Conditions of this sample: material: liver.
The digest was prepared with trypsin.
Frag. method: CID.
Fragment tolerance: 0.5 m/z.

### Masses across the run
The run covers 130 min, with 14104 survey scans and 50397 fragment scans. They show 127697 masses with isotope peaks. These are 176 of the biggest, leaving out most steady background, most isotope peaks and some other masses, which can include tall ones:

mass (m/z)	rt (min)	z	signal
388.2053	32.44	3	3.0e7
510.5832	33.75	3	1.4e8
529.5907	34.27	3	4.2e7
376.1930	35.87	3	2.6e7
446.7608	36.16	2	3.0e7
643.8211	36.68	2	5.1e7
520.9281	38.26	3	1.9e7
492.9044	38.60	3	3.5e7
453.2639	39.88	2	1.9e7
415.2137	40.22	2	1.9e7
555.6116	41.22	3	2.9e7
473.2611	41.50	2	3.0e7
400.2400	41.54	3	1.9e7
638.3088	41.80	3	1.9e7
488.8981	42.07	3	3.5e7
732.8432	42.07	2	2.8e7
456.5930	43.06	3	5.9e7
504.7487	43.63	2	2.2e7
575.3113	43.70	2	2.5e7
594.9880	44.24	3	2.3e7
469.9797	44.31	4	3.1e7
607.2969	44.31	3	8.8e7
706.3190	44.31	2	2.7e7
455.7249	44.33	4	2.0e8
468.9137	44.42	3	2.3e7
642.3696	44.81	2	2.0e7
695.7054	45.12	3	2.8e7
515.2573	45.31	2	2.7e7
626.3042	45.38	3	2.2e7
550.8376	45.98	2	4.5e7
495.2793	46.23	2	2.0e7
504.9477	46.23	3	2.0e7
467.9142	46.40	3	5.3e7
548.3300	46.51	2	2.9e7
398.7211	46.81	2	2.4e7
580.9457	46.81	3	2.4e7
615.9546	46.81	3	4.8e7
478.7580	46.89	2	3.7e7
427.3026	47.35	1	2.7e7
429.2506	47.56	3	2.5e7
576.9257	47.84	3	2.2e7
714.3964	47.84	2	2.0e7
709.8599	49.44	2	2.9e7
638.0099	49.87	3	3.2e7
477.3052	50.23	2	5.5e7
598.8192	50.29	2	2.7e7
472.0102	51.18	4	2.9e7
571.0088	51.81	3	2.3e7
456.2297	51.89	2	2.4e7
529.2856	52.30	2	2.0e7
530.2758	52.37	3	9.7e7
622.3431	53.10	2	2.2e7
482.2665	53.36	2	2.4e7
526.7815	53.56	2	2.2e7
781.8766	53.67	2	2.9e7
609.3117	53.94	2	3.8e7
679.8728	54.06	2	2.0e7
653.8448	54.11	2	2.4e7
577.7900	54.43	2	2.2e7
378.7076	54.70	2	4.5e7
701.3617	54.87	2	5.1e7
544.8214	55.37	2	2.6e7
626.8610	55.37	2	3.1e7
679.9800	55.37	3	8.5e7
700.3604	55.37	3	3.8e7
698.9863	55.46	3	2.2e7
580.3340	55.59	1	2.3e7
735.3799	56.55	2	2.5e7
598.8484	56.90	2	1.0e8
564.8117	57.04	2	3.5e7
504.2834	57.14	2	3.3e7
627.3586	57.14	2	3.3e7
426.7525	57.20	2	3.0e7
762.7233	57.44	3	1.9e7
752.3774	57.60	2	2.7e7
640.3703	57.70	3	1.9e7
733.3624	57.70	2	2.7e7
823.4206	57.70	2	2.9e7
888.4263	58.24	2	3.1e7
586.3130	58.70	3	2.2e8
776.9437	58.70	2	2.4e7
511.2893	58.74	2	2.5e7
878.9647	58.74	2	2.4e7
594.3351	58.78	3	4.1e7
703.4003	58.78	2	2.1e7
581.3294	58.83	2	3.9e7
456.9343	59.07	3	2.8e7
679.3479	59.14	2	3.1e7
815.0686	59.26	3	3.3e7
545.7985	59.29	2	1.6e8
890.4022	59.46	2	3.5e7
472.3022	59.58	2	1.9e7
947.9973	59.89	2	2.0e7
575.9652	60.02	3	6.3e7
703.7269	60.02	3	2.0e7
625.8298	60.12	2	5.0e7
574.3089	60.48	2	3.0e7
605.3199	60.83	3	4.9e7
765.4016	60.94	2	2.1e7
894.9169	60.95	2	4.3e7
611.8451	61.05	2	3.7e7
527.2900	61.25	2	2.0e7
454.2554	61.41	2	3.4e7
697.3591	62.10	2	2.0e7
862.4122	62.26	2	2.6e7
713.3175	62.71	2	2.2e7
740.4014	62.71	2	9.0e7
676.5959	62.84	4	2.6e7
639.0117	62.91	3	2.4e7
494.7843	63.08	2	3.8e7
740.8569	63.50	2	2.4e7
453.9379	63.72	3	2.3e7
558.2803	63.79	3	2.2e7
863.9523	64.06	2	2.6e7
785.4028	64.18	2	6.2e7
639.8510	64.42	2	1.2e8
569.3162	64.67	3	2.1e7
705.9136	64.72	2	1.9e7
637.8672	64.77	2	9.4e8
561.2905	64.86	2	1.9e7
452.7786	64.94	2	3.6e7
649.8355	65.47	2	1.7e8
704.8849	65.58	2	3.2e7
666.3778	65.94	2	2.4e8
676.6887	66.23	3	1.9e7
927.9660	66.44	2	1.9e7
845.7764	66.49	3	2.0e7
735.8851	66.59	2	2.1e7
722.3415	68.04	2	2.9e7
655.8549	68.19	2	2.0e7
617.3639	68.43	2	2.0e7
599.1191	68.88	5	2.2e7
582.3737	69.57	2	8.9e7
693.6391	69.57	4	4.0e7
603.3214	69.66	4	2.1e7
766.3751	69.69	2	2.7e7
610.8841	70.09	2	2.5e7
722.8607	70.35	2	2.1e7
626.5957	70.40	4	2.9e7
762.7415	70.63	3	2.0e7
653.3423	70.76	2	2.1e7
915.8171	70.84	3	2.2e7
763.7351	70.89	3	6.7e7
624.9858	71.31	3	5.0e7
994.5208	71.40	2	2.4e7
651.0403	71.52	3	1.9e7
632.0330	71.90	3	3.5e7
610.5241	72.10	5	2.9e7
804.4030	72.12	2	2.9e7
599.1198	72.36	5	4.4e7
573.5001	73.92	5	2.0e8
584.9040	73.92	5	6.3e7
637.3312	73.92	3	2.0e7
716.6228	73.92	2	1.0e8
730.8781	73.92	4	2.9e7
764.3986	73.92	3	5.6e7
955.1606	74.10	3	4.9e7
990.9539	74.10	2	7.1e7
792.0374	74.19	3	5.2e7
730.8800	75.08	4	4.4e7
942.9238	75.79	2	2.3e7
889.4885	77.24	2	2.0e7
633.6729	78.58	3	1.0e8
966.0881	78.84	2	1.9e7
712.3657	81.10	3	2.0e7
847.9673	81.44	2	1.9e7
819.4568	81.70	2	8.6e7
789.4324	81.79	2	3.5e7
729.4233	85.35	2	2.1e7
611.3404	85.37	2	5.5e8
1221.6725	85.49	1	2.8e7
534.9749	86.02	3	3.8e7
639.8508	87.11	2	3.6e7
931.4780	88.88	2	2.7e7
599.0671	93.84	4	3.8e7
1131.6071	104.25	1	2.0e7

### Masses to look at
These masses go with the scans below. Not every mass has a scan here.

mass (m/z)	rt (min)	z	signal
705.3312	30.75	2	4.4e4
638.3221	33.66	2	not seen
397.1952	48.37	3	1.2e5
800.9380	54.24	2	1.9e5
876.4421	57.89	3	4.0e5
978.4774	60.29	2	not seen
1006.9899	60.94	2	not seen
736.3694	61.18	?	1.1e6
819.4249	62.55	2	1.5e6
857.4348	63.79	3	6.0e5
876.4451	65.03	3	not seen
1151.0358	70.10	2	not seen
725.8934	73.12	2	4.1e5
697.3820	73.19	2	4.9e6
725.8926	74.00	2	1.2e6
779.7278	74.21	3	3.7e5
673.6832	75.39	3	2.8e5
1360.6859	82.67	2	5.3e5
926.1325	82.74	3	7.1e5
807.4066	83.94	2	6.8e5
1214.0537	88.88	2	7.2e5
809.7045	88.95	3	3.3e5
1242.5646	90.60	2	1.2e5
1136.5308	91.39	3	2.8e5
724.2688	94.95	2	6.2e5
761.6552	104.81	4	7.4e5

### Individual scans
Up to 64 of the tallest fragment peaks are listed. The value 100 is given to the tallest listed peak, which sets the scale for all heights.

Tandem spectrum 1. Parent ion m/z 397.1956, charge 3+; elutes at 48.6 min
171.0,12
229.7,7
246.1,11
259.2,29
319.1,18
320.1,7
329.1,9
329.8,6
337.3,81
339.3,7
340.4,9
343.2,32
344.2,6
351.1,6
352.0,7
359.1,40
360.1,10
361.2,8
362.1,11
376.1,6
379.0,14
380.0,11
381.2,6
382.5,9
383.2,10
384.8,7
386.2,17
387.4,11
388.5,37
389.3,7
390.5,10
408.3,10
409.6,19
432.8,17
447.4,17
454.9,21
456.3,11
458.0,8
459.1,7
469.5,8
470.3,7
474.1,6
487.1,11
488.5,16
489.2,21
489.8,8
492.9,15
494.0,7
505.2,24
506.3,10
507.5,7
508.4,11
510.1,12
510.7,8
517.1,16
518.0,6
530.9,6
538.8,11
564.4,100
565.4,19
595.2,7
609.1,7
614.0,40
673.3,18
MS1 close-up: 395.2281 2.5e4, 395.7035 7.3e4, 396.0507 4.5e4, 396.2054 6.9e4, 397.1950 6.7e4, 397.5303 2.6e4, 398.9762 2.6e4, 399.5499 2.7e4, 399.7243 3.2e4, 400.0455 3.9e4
Suggested sequence: EEEERWRR
Certainty: 70%
Peak identities: y4^2 or b5^2 at 337.3, b7^2 at 508.4, b4 or y3 at 517.1, y7^2 at 530.9, y4 or b5 at 673.3

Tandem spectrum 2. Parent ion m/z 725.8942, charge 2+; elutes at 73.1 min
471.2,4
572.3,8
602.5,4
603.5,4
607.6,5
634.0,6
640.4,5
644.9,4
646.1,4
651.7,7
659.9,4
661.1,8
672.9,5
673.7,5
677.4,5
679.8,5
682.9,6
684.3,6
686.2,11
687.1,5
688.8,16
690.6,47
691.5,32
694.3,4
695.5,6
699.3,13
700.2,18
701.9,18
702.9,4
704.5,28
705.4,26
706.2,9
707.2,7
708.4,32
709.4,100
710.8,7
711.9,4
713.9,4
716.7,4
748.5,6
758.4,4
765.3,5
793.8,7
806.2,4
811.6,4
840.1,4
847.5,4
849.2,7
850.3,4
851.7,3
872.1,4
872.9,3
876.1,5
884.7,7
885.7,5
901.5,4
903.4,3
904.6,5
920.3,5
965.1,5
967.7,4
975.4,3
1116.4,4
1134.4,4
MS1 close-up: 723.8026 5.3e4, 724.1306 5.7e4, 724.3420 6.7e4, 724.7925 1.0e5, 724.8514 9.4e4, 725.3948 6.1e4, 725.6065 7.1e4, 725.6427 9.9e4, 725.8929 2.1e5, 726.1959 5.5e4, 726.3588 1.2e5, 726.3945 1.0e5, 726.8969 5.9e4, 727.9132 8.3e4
Suggested sequence: SQIDELYATIK[Carbamidomethyl]I
Certainty: 25%
Peak identities: y5 at 602.5, b6 at 686.2, b6 iso1 at 687.1, b8-NH3 at 903.4, b8 at 920.3

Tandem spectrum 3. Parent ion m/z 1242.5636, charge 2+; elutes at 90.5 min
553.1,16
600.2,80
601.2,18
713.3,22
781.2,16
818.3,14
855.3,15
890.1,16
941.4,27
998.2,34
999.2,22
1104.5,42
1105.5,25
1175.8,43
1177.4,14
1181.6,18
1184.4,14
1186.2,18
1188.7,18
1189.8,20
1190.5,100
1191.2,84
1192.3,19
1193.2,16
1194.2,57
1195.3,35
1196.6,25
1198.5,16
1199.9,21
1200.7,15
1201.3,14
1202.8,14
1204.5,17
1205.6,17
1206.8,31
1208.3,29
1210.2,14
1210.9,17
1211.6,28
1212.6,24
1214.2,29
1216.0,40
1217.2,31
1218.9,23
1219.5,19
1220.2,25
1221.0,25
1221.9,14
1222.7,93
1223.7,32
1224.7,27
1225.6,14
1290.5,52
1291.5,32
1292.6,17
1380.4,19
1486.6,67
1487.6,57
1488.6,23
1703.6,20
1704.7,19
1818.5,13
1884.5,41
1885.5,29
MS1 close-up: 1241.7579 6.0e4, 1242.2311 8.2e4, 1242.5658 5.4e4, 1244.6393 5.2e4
Suggested sequence: [Carbamidomethyl]-C[Carbamidomethyl]GYDLDGC[Carbamidomethyl]PVWYDIIGPLDAK
Certainty: 70%
Peak identities: b4 at 553.1, y6 at 600.2, y6 iso1 at 601.2, y7 at 713.3, b6 at 781.2, y9 at 941.4, b8 at 998.2, b8 iso1 at 999.2, y10 at 1104.5, y10 iso1 at 1105.5, b10 at 1194.2, b10 iso1 at 1195.3, y11 at 1290.5, y11 iso1 at 1291.5, b11 at 1380.4, y13 at 1486.6, y13 iso1 at 1487.6, y15 at 1703.6, y15 iso1 at 1704.7, b15 at 1884.5, b15 iso1 at 1885.5

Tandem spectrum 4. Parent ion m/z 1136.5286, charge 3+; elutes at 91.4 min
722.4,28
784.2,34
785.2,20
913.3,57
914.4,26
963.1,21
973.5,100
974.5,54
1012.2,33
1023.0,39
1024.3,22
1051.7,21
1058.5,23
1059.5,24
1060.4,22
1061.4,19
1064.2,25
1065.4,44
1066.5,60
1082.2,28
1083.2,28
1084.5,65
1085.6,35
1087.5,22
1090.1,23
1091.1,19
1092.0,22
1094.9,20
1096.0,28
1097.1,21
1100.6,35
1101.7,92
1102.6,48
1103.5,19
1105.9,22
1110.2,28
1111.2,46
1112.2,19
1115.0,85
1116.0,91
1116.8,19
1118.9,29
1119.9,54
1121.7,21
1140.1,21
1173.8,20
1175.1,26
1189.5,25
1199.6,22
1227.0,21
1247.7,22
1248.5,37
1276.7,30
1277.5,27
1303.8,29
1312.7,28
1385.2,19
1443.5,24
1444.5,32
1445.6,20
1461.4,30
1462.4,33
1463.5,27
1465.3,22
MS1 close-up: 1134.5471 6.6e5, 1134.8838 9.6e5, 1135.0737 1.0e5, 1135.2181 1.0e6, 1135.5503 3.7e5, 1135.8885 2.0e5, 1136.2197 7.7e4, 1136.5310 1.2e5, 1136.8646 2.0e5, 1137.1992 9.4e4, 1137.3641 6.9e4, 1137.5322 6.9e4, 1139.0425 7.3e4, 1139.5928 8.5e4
Suggested sequence: DAFEHIVTQ[Deamidated]FSSVPVSVVSDSYDIYNAC[Carbamidomethyl]EK
Certainty: 50%
Close rivals: DAFEHIVTQFSSVPVSVVSDSYDIYNAC[Carbamidomethyl]EK isolated at M+1 10%
A deamidated peptide is hard to tell from a heavier isotope of the unmodified one.
Peak identities (top candidate): y6 at 784.2, y6 iso1 at 785.2, b8 at 913.3, b8 iso1 at 914.4, y17^2 at 973.5, y8 at 1012.2, y18^2 at 1023.0, b9-H2O at 1024.3, y19^2 at 1066.5, y20^2 at 1110.2, b10 at 1189.5, y22^2 at 1248.5, b11 at 1276.7, b11 iso1 at 1277.5, b24^2 at 1312.7, b13 at 1462.4, b13 iso1 at 1463.5

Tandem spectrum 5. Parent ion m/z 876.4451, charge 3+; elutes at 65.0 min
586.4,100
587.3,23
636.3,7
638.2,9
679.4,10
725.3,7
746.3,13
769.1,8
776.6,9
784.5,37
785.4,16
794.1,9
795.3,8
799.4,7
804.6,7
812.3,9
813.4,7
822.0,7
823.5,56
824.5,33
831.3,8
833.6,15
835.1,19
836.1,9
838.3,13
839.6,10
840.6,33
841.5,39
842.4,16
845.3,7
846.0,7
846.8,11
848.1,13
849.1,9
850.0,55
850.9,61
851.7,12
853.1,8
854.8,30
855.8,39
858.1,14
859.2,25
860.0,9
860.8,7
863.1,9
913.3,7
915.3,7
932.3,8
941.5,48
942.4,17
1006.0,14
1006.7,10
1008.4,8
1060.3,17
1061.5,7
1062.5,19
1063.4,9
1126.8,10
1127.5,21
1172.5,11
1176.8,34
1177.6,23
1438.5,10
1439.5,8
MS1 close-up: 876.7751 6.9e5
Suggested sequence: [Carbamidomethyl]-FAVELEGEQPISVPPSTNHTVYR
Certainty: 45%
Peak identities: y10^2 at 586.4, y12^2 or b12^2 at 679.4, b6 at 746.3, y14^2 at 784.5, y16^2 at 913.3, b8 at 932.3, y17^2 at 941.5, y18^2 at 1006.0, y19^2 at 1062.5, y20^2 at 1127.5, y21^2 at 1176.8

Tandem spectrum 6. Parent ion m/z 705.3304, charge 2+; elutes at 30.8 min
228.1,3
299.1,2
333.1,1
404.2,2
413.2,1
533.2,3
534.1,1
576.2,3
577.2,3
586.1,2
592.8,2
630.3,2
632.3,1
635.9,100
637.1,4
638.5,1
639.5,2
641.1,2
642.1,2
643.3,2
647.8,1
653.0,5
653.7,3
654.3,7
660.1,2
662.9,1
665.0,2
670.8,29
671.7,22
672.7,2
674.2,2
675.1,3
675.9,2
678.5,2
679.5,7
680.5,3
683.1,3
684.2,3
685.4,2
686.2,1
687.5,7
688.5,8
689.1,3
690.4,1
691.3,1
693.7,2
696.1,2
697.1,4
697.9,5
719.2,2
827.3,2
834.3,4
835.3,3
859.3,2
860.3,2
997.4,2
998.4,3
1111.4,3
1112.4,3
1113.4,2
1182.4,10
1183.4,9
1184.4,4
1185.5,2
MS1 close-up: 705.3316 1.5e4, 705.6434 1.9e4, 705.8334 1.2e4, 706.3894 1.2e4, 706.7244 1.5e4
Suggested sequence: [Carbamidomethyl]-AVANYDSVEAGEK
Certainty: 40%
Peak identities: b2 at 228.1, y3 at 333.1, y4 at 404.2, y5 at 533.2, y5 iso1 at 534.1, b5 at 576.2, y7 at 719.2, y8 at 834.3, y8 iso1 at 835.3, y10 at 1111.4, y10 iso1 at 1112.4, y11 at 1182.4, y11 iso1 at 1183.4

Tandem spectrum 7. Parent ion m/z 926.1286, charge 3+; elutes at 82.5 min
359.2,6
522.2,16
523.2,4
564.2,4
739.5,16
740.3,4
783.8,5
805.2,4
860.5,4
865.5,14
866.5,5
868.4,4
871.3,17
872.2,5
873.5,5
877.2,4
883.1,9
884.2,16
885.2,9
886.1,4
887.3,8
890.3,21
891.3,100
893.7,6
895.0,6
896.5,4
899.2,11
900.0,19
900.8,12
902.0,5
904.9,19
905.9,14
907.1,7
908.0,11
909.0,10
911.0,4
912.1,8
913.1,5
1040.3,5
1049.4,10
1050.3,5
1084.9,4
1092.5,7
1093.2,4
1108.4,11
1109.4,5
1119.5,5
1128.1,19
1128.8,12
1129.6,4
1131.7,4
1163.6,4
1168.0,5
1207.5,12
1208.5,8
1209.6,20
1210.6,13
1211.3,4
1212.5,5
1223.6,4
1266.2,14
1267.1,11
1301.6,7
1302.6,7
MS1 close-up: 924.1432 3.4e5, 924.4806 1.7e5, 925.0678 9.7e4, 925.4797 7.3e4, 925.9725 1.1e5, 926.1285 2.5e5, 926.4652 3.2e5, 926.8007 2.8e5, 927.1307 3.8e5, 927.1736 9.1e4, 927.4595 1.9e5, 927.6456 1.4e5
Suggested sequence: [Carbamidomethyl]-VPPETIDSVIVGNVMQSSSDAAYLAR
Certainty: 30%
Peak identities: y3 at 359.2, y4 at 522.2, y4 iso1 at 523.2, b14^2 at 739.5, y17^2 at 891.3, b8 at 896.5, y10 at 1040.3, b21^2 at 1092.5, b10 at 1108.4, b10 iso1 at 1109.4, b22^2 at 1128.1, b11 at 1207.5, b11 iso1 at 1208.5, b23^2 at 1209.6, b24^2 at 1266.2

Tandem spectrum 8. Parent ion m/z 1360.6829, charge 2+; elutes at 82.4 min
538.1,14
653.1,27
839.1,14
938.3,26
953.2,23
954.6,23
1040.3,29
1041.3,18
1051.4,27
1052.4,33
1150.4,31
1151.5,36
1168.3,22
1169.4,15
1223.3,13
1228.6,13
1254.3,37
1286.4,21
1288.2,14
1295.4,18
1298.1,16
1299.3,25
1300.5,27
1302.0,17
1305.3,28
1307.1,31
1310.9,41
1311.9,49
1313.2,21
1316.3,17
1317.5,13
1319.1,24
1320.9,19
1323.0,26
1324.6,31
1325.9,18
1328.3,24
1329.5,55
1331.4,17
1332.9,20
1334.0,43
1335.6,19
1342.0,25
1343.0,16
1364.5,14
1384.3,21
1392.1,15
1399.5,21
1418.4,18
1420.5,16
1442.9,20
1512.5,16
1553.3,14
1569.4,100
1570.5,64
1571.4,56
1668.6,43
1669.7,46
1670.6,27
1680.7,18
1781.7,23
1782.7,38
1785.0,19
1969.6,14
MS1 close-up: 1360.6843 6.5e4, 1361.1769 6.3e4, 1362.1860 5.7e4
Suggested sequence: VPPETIDSVIVGNVMQ[Deamidated]SSSDAAYLAR
Certainty: 55%
Close rivals: VPPETIDSVIVGNVMQSSSDAAYLAR isolated at M+1 10%
Peak identities (top candidate): b9 at 938.3, y9 at 953.2, y10 at 1040.3, y10 iso1 at 1041.3, b10 at 1051.4, b11 at 1150.4, y11 at 1169.4, y12 at 1300.5, y25-H2O^2 at 1302.0, y25^2 at 1310.9, y13 at 1399.5, b14 at 1420.5, y16 at 1669.7, y16 iso1 at 1670.6, b16 at 1680.7, y17 at 1782.7

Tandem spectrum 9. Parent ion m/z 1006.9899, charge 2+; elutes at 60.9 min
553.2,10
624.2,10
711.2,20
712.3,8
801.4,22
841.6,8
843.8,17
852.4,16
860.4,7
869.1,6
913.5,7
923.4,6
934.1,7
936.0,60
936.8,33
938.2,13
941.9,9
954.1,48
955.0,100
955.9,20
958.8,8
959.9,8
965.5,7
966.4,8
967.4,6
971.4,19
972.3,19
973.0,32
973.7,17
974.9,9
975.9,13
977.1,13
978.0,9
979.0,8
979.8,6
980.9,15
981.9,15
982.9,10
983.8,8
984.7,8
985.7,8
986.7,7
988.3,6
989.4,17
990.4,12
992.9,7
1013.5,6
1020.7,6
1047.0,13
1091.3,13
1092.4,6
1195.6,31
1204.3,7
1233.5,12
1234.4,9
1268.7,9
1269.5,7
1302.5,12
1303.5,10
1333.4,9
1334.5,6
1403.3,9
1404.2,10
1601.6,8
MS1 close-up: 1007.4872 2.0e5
Suggested sequence: [Carbamidomethyl]-LAQDFLDSQNLSAYNTR
Certainty: 35%
Peak identities: y4 at 553.2, y5 at 624.2, y6 at 711.2, y6 iso1 at 712.3, b7 at 860.4, y8 at 938.2, y11 at 1268.7, y11 iso1 at 1269.5, b11 at 1302.5, b11 iso1 at 1303.5

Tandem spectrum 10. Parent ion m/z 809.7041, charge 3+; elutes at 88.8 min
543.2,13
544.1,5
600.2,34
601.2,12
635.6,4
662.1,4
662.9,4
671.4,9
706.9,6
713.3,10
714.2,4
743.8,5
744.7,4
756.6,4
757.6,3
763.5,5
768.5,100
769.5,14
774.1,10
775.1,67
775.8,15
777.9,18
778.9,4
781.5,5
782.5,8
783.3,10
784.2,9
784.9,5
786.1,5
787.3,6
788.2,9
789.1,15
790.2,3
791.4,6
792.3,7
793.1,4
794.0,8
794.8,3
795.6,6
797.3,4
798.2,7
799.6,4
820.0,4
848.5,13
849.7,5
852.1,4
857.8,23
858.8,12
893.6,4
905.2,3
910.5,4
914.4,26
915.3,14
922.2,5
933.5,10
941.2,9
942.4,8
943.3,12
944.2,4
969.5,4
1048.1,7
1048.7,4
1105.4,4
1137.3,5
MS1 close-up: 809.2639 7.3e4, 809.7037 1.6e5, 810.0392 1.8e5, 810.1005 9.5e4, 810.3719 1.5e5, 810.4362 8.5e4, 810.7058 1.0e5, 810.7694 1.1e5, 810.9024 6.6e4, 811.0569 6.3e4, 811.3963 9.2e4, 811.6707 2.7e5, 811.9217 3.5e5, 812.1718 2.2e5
Suggested sequence: C[Carbamidomethyl]GYDLDGC[Carbamidomethyl]PVWYDIIGPLDAK
Certainty: 90%
Peak identities: y5 at 543.2, y5 iso1 at 544.1, y6 at 600.2, y6 iso1 at 601.2, y7 at 713.3, y7 iso1 at 714.2, b14^2 at 857.8, b15^2 at 914.4, b8 at 941.2, b16^2 at 943.3, b10 at 1137.3

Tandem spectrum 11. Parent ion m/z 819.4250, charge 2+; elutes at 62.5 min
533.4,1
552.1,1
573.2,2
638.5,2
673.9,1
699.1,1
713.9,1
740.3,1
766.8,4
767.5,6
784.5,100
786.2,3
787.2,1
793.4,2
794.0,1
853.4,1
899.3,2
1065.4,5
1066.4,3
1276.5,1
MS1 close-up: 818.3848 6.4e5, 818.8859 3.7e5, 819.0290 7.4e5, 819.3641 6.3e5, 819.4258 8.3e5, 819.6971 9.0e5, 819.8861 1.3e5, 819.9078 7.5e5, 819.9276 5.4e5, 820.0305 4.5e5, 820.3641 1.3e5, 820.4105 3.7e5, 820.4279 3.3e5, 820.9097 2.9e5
Suggested sequence: [Carbamidomethyl]-FSAPLPPQPWEGVR
Certainty: 40%
Peak identities: b7 at 767.5, y9 at 1065.4, y9 iso1 at 1066.4

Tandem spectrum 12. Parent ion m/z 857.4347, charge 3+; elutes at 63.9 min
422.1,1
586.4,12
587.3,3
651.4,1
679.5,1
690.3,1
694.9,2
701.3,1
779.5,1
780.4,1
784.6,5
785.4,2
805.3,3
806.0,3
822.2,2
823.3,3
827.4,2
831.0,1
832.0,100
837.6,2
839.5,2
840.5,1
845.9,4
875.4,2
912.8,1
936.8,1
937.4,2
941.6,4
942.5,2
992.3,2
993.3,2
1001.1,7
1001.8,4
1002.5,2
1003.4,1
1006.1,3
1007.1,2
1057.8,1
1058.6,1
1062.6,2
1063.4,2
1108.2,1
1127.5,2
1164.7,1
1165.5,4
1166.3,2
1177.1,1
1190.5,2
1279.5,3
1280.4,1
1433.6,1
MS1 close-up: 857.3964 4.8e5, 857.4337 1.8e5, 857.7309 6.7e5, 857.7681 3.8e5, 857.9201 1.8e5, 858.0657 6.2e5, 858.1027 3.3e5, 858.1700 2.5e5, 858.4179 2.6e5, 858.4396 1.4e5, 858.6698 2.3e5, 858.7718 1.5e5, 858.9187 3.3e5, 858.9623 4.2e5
Suggested sequence: FAVELEGEQPISVPPSTNHTVYR
Certainty: 90%
Peak identities: y10^2 at 586.4, y14^2 at 784.6, b16-H2O^2 at 832.0, b8 at 875.4, y17^2 at 941.6, y18^2 at 1006.1

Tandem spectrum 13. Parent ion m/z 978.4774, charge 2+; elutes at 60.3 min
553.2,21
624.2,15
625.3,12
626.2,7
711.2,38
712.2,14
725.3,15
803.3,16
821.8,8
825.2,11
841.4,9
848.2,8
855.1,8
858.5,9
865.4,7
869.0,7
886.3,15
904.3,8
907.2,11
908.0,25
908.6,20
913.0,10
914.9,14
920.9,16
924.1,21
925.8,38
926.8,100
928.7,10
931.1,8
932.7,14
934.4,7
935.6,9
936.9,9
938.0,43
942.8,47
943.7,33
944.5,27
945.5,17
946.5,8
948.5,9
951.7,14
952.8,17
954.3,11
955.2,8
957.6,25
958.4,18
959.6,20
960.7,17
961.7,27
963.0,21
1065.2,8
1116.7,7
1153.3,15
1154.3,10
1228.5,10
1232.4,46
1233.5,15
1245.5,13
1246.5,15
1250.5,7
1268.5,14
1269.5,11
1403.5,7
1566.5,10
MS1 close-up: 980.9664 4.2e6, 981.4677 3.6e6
Suggested sequence: LAQDFLDSQNLSAYNTR
Certainty: 99%
Peak identities: y4 at 553.2, y5 at 624.2, y6 at 711.2, y6 iso1 at 712.2, b7 at 803.3, y15^2 at 886.3, y8 at 938.0, y10 at 1153.3, y10 iso1 at 1154.3, b11-NH3 at 1228.5, b11 at 1245.5, y11-H2O at 1250.5, y11 at 1268.5, y11 iso1 at 1269.5, b13 at 1403.5, b14 at 1566.5

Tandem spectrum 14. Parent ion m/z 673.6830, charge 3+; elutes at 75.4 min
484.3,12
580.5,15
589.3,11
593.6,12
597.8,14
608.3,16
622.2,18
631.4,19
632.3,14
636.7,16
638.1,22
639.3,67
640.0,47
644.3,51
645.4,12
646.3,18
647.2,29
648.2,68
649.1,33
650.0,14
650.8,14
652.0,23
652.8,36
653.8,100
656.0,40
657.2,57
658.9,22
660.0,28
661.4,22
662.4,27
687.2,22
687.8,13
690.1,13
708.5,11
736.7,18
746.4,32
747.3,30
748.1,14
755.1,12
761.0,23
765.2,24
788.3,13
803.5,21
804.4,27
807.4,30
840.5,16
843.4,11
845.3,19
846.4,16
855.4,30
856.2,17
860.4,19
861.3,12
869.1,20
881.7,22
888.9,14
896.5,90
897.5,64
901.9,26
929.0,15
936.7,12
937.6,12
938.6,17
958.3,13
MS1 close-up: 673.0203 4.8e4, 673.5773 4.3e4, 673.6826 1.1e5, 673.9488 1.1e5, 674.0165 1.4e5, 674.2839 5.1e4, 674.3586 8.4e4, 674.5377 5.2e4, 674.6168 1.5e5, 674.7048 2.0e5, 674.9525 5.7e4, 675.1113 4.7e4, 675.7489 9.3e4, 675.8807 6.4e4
Suggested sequence: NLGEILKAAGC[Carbamidomethyl]D[Carbamidomethyl]FNNVVK
Certainty: 35%
Peak identities: b10^2 at 484.3, y14^2 at 803.5, y16^2 at 896.5

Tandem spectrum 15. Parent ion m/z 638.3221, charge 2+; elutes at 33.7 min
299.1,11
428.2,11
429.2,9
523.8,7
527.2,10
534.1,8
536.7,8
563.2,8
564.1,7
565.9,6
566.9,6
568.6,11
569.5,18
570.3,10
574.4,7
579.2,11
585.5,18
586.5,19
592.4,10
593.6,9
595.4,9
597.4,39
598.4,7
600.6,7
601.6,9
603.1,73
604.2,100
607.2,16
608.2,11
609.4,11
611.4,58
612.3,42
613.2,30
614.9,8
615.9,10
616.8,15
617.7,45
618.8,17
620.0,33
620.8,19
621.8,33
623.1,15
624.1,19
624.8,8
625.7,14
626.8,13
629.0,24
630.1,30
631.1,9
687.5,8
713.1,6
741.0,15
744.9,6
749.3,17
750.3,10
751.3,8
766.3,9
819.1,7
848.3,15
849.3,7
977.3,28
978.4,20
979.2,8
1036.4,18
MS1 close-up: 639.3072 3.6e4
Suggested sequence: [Carbamidomethyl]-IQEVDAQM[Oxidation]LR
Certainty: 30%
Peak identities: b2 at 299.1, b3 at 428.2, b4 at 527.2, y4 at 563.2, y6 at 749.3, y6 iso1 at 750.3, y7 at 848.3, y7 iso1 at 849.3

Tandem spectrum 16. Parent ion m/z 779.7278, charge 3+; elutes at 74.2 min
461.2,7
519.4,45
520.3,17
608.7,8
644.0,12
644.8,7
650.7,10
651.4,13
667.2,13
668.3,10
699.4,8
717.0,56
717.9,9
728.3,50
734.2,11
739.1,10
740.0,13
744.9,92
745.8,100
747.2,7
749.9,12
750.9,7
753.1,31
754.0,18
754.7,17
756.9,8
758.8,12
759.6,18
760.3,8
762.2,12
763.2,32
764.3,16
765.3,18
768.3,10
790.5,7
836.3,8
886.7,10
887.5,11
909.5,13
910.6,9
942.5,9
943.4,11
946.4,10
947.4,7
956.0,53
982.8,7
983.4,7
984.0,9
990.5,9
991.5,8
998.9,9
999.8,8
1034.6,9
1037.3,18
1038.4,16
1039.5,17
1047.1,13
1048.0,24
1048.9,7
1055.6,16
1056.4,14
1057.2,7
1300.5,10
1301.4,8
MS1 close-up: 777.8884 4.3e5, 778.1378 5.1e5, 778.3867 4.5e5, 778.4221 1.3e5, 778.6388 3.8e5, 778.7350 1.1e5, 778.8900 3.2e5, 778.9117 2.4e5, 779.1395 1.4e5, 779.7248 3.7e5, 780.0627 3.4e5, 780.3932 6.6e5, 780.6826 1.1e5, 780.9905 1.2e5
Suggested sequence: [Carbamidomethyl]-GLLLSC[Carbamidomethyl]IEDKNPC[Carbamidomethyl]IFFEPK
Certainty: 60%
Peak identities: y8^2 at 519.4, b11^2 at 650.7, y5 at 667.2, b12^2 at 699.4, y12^2 or y6-H2O at 762.2, b14^2 at 836.3, b15^2 at 909.5, y15^2 at 942.5, b8 at 943.4, b16^2 at 982.8, y16^2 at 998.9, y8 at 1037.3, y17^2 at 1055.6, b11 at 1300.5, b11 iso1 at 1301.4

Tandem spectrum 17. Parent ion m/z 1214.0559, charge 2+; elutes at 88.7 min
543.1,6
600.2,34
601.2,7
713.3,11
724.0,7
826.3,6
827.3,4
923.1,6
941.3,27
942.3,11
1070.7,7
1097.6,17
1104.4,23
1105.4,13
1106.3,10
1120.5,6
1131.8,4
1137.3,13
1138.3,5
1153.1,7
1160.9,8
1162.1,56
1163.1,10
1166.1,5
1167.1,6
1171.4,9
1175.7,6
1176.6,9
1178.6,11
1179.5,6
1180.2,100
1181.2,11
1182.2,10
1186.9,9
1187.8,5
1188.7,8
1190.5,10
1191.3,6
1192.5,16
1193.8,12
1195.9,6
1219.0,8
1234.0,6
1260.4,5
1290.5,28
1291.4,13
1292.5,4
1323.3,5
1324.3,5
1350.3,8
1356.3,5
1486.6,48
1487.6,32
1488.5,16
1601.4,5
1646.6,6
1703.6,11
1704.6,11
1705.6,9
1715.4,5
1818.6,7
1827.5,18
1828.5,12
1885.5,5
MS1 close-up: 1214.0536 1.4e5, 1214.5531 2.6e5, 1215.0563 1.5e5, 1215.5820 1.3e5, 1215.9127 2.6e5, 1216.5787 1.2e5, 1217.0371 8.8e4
The same neutral mass as scan 10, in a different charge state and at about the same time. Shared peaks include scan 10's b10, y5, y6 and y7.
Suggested sequence: C[Carbamidomethyl]GYDLDGC[Carbamidomethyl]PVWYDIIGPLDAK
Certainty: 99%
Peak identities: y5 at 543.1, y6 at 600.2, y6 iso1 at 601.2, y7 at 713.3, b6 at 724.0, y8 at 826.3, y8 iso1 at 827.3, b8-H2O at 923.1, y9 or b8 at 941.3, y10 at 1104.4, y10 iso1 at 1105.4, b10 at 1137.3, b10 iso1 at 1138.3, y11 at 1290.5, y11 iso1 at 1291.4, b11 at 1323.3, y13 at 1486.6, y13 iso1 at 1487.6, b13 at 1601.4, y14 at 1646.6, y15 at 1703.6, y15 iso1 at 1704.6, y16 at 1818.6, b15 at 1827.5, b15 iso1 at 1828.5

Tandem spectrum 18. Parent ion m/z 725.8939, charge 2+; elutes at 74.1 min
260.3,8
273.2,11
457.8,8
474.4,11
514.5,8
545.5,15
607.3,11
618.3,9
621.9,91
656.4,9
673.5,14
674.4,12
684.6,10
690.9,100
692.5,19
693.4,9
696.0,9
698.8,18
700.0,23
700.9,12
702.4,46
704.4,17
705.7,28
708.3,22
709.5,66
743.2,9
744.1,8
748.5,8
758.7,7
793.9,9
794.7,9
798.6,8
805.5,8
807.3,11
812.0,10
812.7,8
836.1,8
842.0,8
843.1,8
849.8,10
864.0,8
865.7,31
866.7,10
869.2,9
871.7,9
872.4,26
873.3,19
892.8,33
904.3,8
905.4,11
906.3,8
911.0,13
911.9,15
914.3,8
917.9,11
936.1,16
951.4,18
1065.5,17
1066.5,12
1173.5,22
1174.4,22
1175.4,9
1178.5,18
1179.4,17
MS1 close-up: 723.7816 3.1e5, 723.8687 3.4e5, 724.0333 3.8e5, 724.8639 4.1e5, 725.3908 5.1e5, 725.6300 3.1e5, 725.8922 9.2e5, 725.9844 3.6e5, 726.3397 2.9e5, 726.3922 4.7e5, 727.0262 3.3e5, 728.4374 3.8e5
Suggested sequence: [Carbamidomethyl]-SQIDELYATIKI
Certainty: 45%
Peak identities: y2 at 260.3, y4 at 474.4, y6 at 708.3, b6 at 743.2, y9 at 1065.5, y9 iso1 at 1066.5, b10-H2O at 1173.5, b10-NH3 at 1174.4, b10-NH3 iso1 at 1175.4, y10 at 1178.5

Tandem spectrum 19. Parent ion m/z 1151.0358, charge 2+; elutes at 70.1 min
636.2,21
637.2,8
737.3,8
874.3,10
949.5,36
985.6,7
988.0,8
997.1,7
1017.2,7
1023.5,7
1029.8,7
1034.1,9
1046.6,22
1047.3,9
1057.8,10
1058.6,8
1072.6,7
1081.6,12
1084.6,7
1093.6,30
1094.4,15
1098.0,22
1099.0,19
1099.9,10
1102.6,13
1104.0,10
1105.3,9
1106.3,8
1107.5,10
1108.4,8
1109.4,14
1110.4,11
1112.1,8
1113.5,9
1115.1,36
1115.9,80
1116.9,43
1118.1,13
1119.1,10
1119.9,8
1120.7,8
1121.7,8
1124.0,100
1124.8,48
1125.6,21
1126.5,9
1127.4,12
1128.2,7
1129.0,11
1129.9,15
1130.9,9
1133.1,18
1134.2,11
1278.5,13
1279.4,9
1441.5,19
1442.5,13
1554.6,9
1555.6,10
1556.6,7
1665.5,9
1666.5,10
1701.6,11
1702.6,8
Suggested sequence: DAGC[Carbamidomethyl]PVFLYEFQHTPSSFAK
Certainty: 99%
Peak identities: y6 at 636.2, y6 iso1 at 637.2, y7 at 737.3, y8 at 874.3, y16^2 at 949.5, b9 at 1023.5, y18^2 at 1057.8, y19-H2O^2 at 1084.6, y19^2 at 1093.6, y11 at 1278.5, y11 iso1 at 1279.4, y12 at 1441.5, y12 iso1 at 1442.5, y13 at 1554.6, y13 iso1 at 1555.6, b14 at 1665.5, b14 iso1 at 1666.5, y14 at 1701.6, y14 iso1 at 1702.6

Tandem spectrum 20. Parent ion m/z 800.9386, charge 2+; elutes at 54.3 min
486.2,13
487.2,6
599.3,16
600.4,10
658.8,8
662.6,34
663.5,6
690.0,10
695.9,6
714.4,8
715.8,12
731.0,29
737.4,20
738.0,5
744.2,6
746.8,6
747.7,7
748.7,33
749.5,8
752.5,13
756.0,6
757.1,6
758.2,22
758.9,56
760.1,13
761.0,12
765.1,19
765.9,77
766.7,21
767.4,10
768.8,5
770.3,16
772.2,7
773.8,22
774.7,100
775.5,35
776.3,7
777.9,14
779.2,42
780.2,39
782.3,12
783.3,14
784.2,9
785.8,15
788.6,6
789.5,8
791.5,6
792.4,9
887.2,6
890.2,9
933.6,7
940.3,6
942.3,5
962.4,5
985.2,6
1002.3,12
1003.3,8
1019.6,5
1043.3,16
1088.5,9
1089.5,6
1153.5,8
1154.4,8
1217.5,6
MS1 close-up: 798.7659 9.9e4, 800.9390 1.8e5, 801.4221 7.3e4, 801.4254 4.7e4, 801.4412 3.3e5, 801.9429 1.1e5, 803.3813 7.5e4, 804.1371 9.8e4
Suggested sequence: [Carbamidomethyl]-LGGVEFNIDLPNKK
Certainty: 55%
Peak identities: y4 at 486.2, y5 at 599.3, y11^2 at 658.8, y6 at 714.4, y13^2 at 715.8, b8 at 887.2, b9 at 1002.3, b9 iso1 at 1003.3, y9 at 1088.5, y9 iso1 at 1089.5, y10 at 1217.5

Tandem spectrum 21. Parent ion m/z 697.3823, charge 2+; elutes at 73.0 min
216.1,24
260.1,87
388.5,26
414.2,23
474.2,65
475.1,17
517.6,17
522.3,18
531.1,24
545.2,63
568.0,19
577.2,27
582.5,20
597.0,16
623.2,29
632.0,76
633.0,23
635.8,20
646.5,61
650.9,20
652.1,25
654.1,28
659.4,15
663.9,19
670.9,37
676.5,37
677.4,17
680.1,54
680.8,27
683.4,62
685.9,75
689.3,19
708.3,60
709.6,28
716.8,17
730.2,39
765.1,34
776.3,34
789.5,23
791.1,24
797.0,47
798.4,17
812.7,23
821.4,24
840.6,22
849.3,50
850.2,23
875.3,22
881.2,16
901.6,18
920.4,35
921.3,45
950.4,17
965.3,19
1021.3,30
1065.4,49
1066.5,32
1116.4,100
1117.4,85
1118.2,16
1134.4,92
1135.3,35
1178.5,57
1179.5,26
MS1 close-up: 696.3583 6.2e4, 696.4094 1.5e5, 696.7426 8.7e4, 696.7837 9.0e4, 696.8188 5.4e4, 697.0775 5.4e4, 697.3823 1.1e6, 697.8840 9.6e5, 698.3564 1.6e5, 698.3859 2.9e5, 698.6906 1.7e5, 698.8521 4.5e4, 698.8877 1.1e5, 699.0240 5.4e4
Suggested sequence: SQIDELYATIKI
Certainty: 99%
Peak identities: b2 at 216.1, y2 at 260.1, y4 at 474.2, y4 iso1 at 475.1, y5 at 545.2, b11^2 at 632.0, y6 at 708.3, y7 at 821.4, b7 at 849.3, b7 iso1 at 850.2, b8 at 920.4, y8 at 950.4, b9 at 1021.3, y9 at 1065.4, y9 iso1 at 1066.5, b10 at 1134.4, b10 iso1 at 1135.3, y10 at 1178.5, y10 iso1 at 1179.5

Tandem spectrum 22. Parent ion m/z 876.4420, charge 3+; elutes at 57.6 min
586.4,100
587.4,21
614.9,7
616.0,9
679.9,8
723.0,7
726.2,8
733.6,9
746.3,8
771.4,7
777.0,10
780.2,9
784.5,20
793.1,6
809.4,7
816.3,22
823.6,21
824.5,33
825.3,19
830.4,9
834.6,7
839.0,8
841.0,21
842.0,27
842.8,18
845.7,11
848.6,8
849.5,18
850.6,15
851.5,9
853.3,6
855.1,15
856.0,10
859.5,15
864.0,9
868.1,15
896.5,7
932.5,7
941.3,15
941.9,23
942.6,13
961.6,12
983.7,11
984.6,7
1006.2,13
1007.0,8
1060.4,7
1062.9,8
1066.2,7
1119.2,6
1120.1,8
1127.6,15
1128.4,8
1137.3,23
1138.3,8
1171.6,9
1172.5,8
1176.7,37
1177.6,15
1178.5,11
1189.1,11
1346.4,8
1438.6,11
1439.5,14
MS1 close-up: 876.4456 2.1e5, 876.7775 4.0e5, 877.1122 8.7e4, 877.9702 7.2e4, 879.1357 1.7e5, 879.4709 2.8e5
Suggested sequence: [Carbamidomethyl]-FAVELEGEQPISVPPSTNHTVYR
Certainty: 30%
Peak identities: y10^2 at 586.4, b6 at 746.3, y6-H2O at 771.4, y14^2 at 784.5, y15^2 at 848.6, b8 at 932.5, y17^2 at 941.9, y18^2 at 1006.2, b9 at 1060.4, y10 at 1171.6, y10 iso1 at 1172.5, y21^2 at 1176.7

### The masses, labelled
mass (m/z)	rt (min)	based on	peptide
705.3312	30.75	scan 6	[Carbamidomethyl]-AVANYDSVEAGEK (only a guess)
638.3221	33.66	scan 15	[Carbamidomethyl]-IQEVDAQM[Oxidation]LR (only a guess)
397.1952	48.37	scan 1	EEEERWRR (uncertain)
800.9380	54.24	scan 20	[Carbamidomethyl]-LGGVEFNIDLPNKK (uncertain)
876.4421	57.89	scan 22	[Carbamidomethyl]-FAVELEGEQPISVPPSTNHTVYR (only a guess)
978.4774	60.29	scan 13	LAQDFLDSQNLSAYNTR
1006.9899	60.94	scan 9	[Carbamidomethyl]-LAQDFLDSQNLSAYNTR (only a guess)
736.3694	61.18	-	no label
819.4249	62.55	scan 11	[Carbamidomethyl]-FSAPLPPQPWEGVR (only a guess)
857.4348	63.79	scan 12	FAVELEGEQPISVPPSTNHTVYR
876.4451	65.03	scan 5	[Carbamidomethyl]-FAVELEGEQPISVPPSTNHTVYR (only a guess)
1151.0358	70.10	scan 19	DAGC[Carbamidomethyl]PVFLYEFQHTPSSFAK
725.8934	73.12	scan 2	SQIDELYATIK[Carbamidomethyl]I (only a guess)
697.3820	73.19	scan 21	SQIDELYATIKI
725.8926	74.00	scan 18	[Carbamidomethyl]-SQIDELYATIKI (only a guess)
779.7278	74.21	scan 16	[Carbamidomethyl]-GLLLSC[Carbamidomethyl]IEDKNPC[Carbamidomethyl]IFFEPK (uncertain)
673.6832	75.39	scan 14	NLGEILKAAGC[Carbamidomethyl]D[Carbamidomethyl]FNNVVK (only a guess)
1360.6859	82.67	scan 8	VPPETIDSVIVGNVMQ[Deamidated]SSSDAAYLAR (uncertain)
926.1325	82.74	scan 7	[Carbamidomethyl]-VPPETIDSVIVGNVMQSSSDAAYLAR (only a guess)
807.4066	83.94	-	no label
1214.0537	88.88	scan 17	C[Carbamidomethyl]GYDLDGC[Carbamidomethyl]PVWYDIIGPLDAK
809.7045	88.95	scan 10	C[Carbamidomethyl]GYDLDGC[Carbamidomethyl]PVWYDIIGPLDAK
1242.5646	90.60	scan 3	[Carbamidomethyl]-C[Carbamidomethyl]GYDLDGC[Carbamidomethyl]PVWYDIIGPLDAK (uncertain)
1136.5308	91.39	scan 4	DAFEHIVTQ[Deamidated]FSSVPVSVVSDSYDIYNAC[Carbamidomethyl]EK (only a guess)
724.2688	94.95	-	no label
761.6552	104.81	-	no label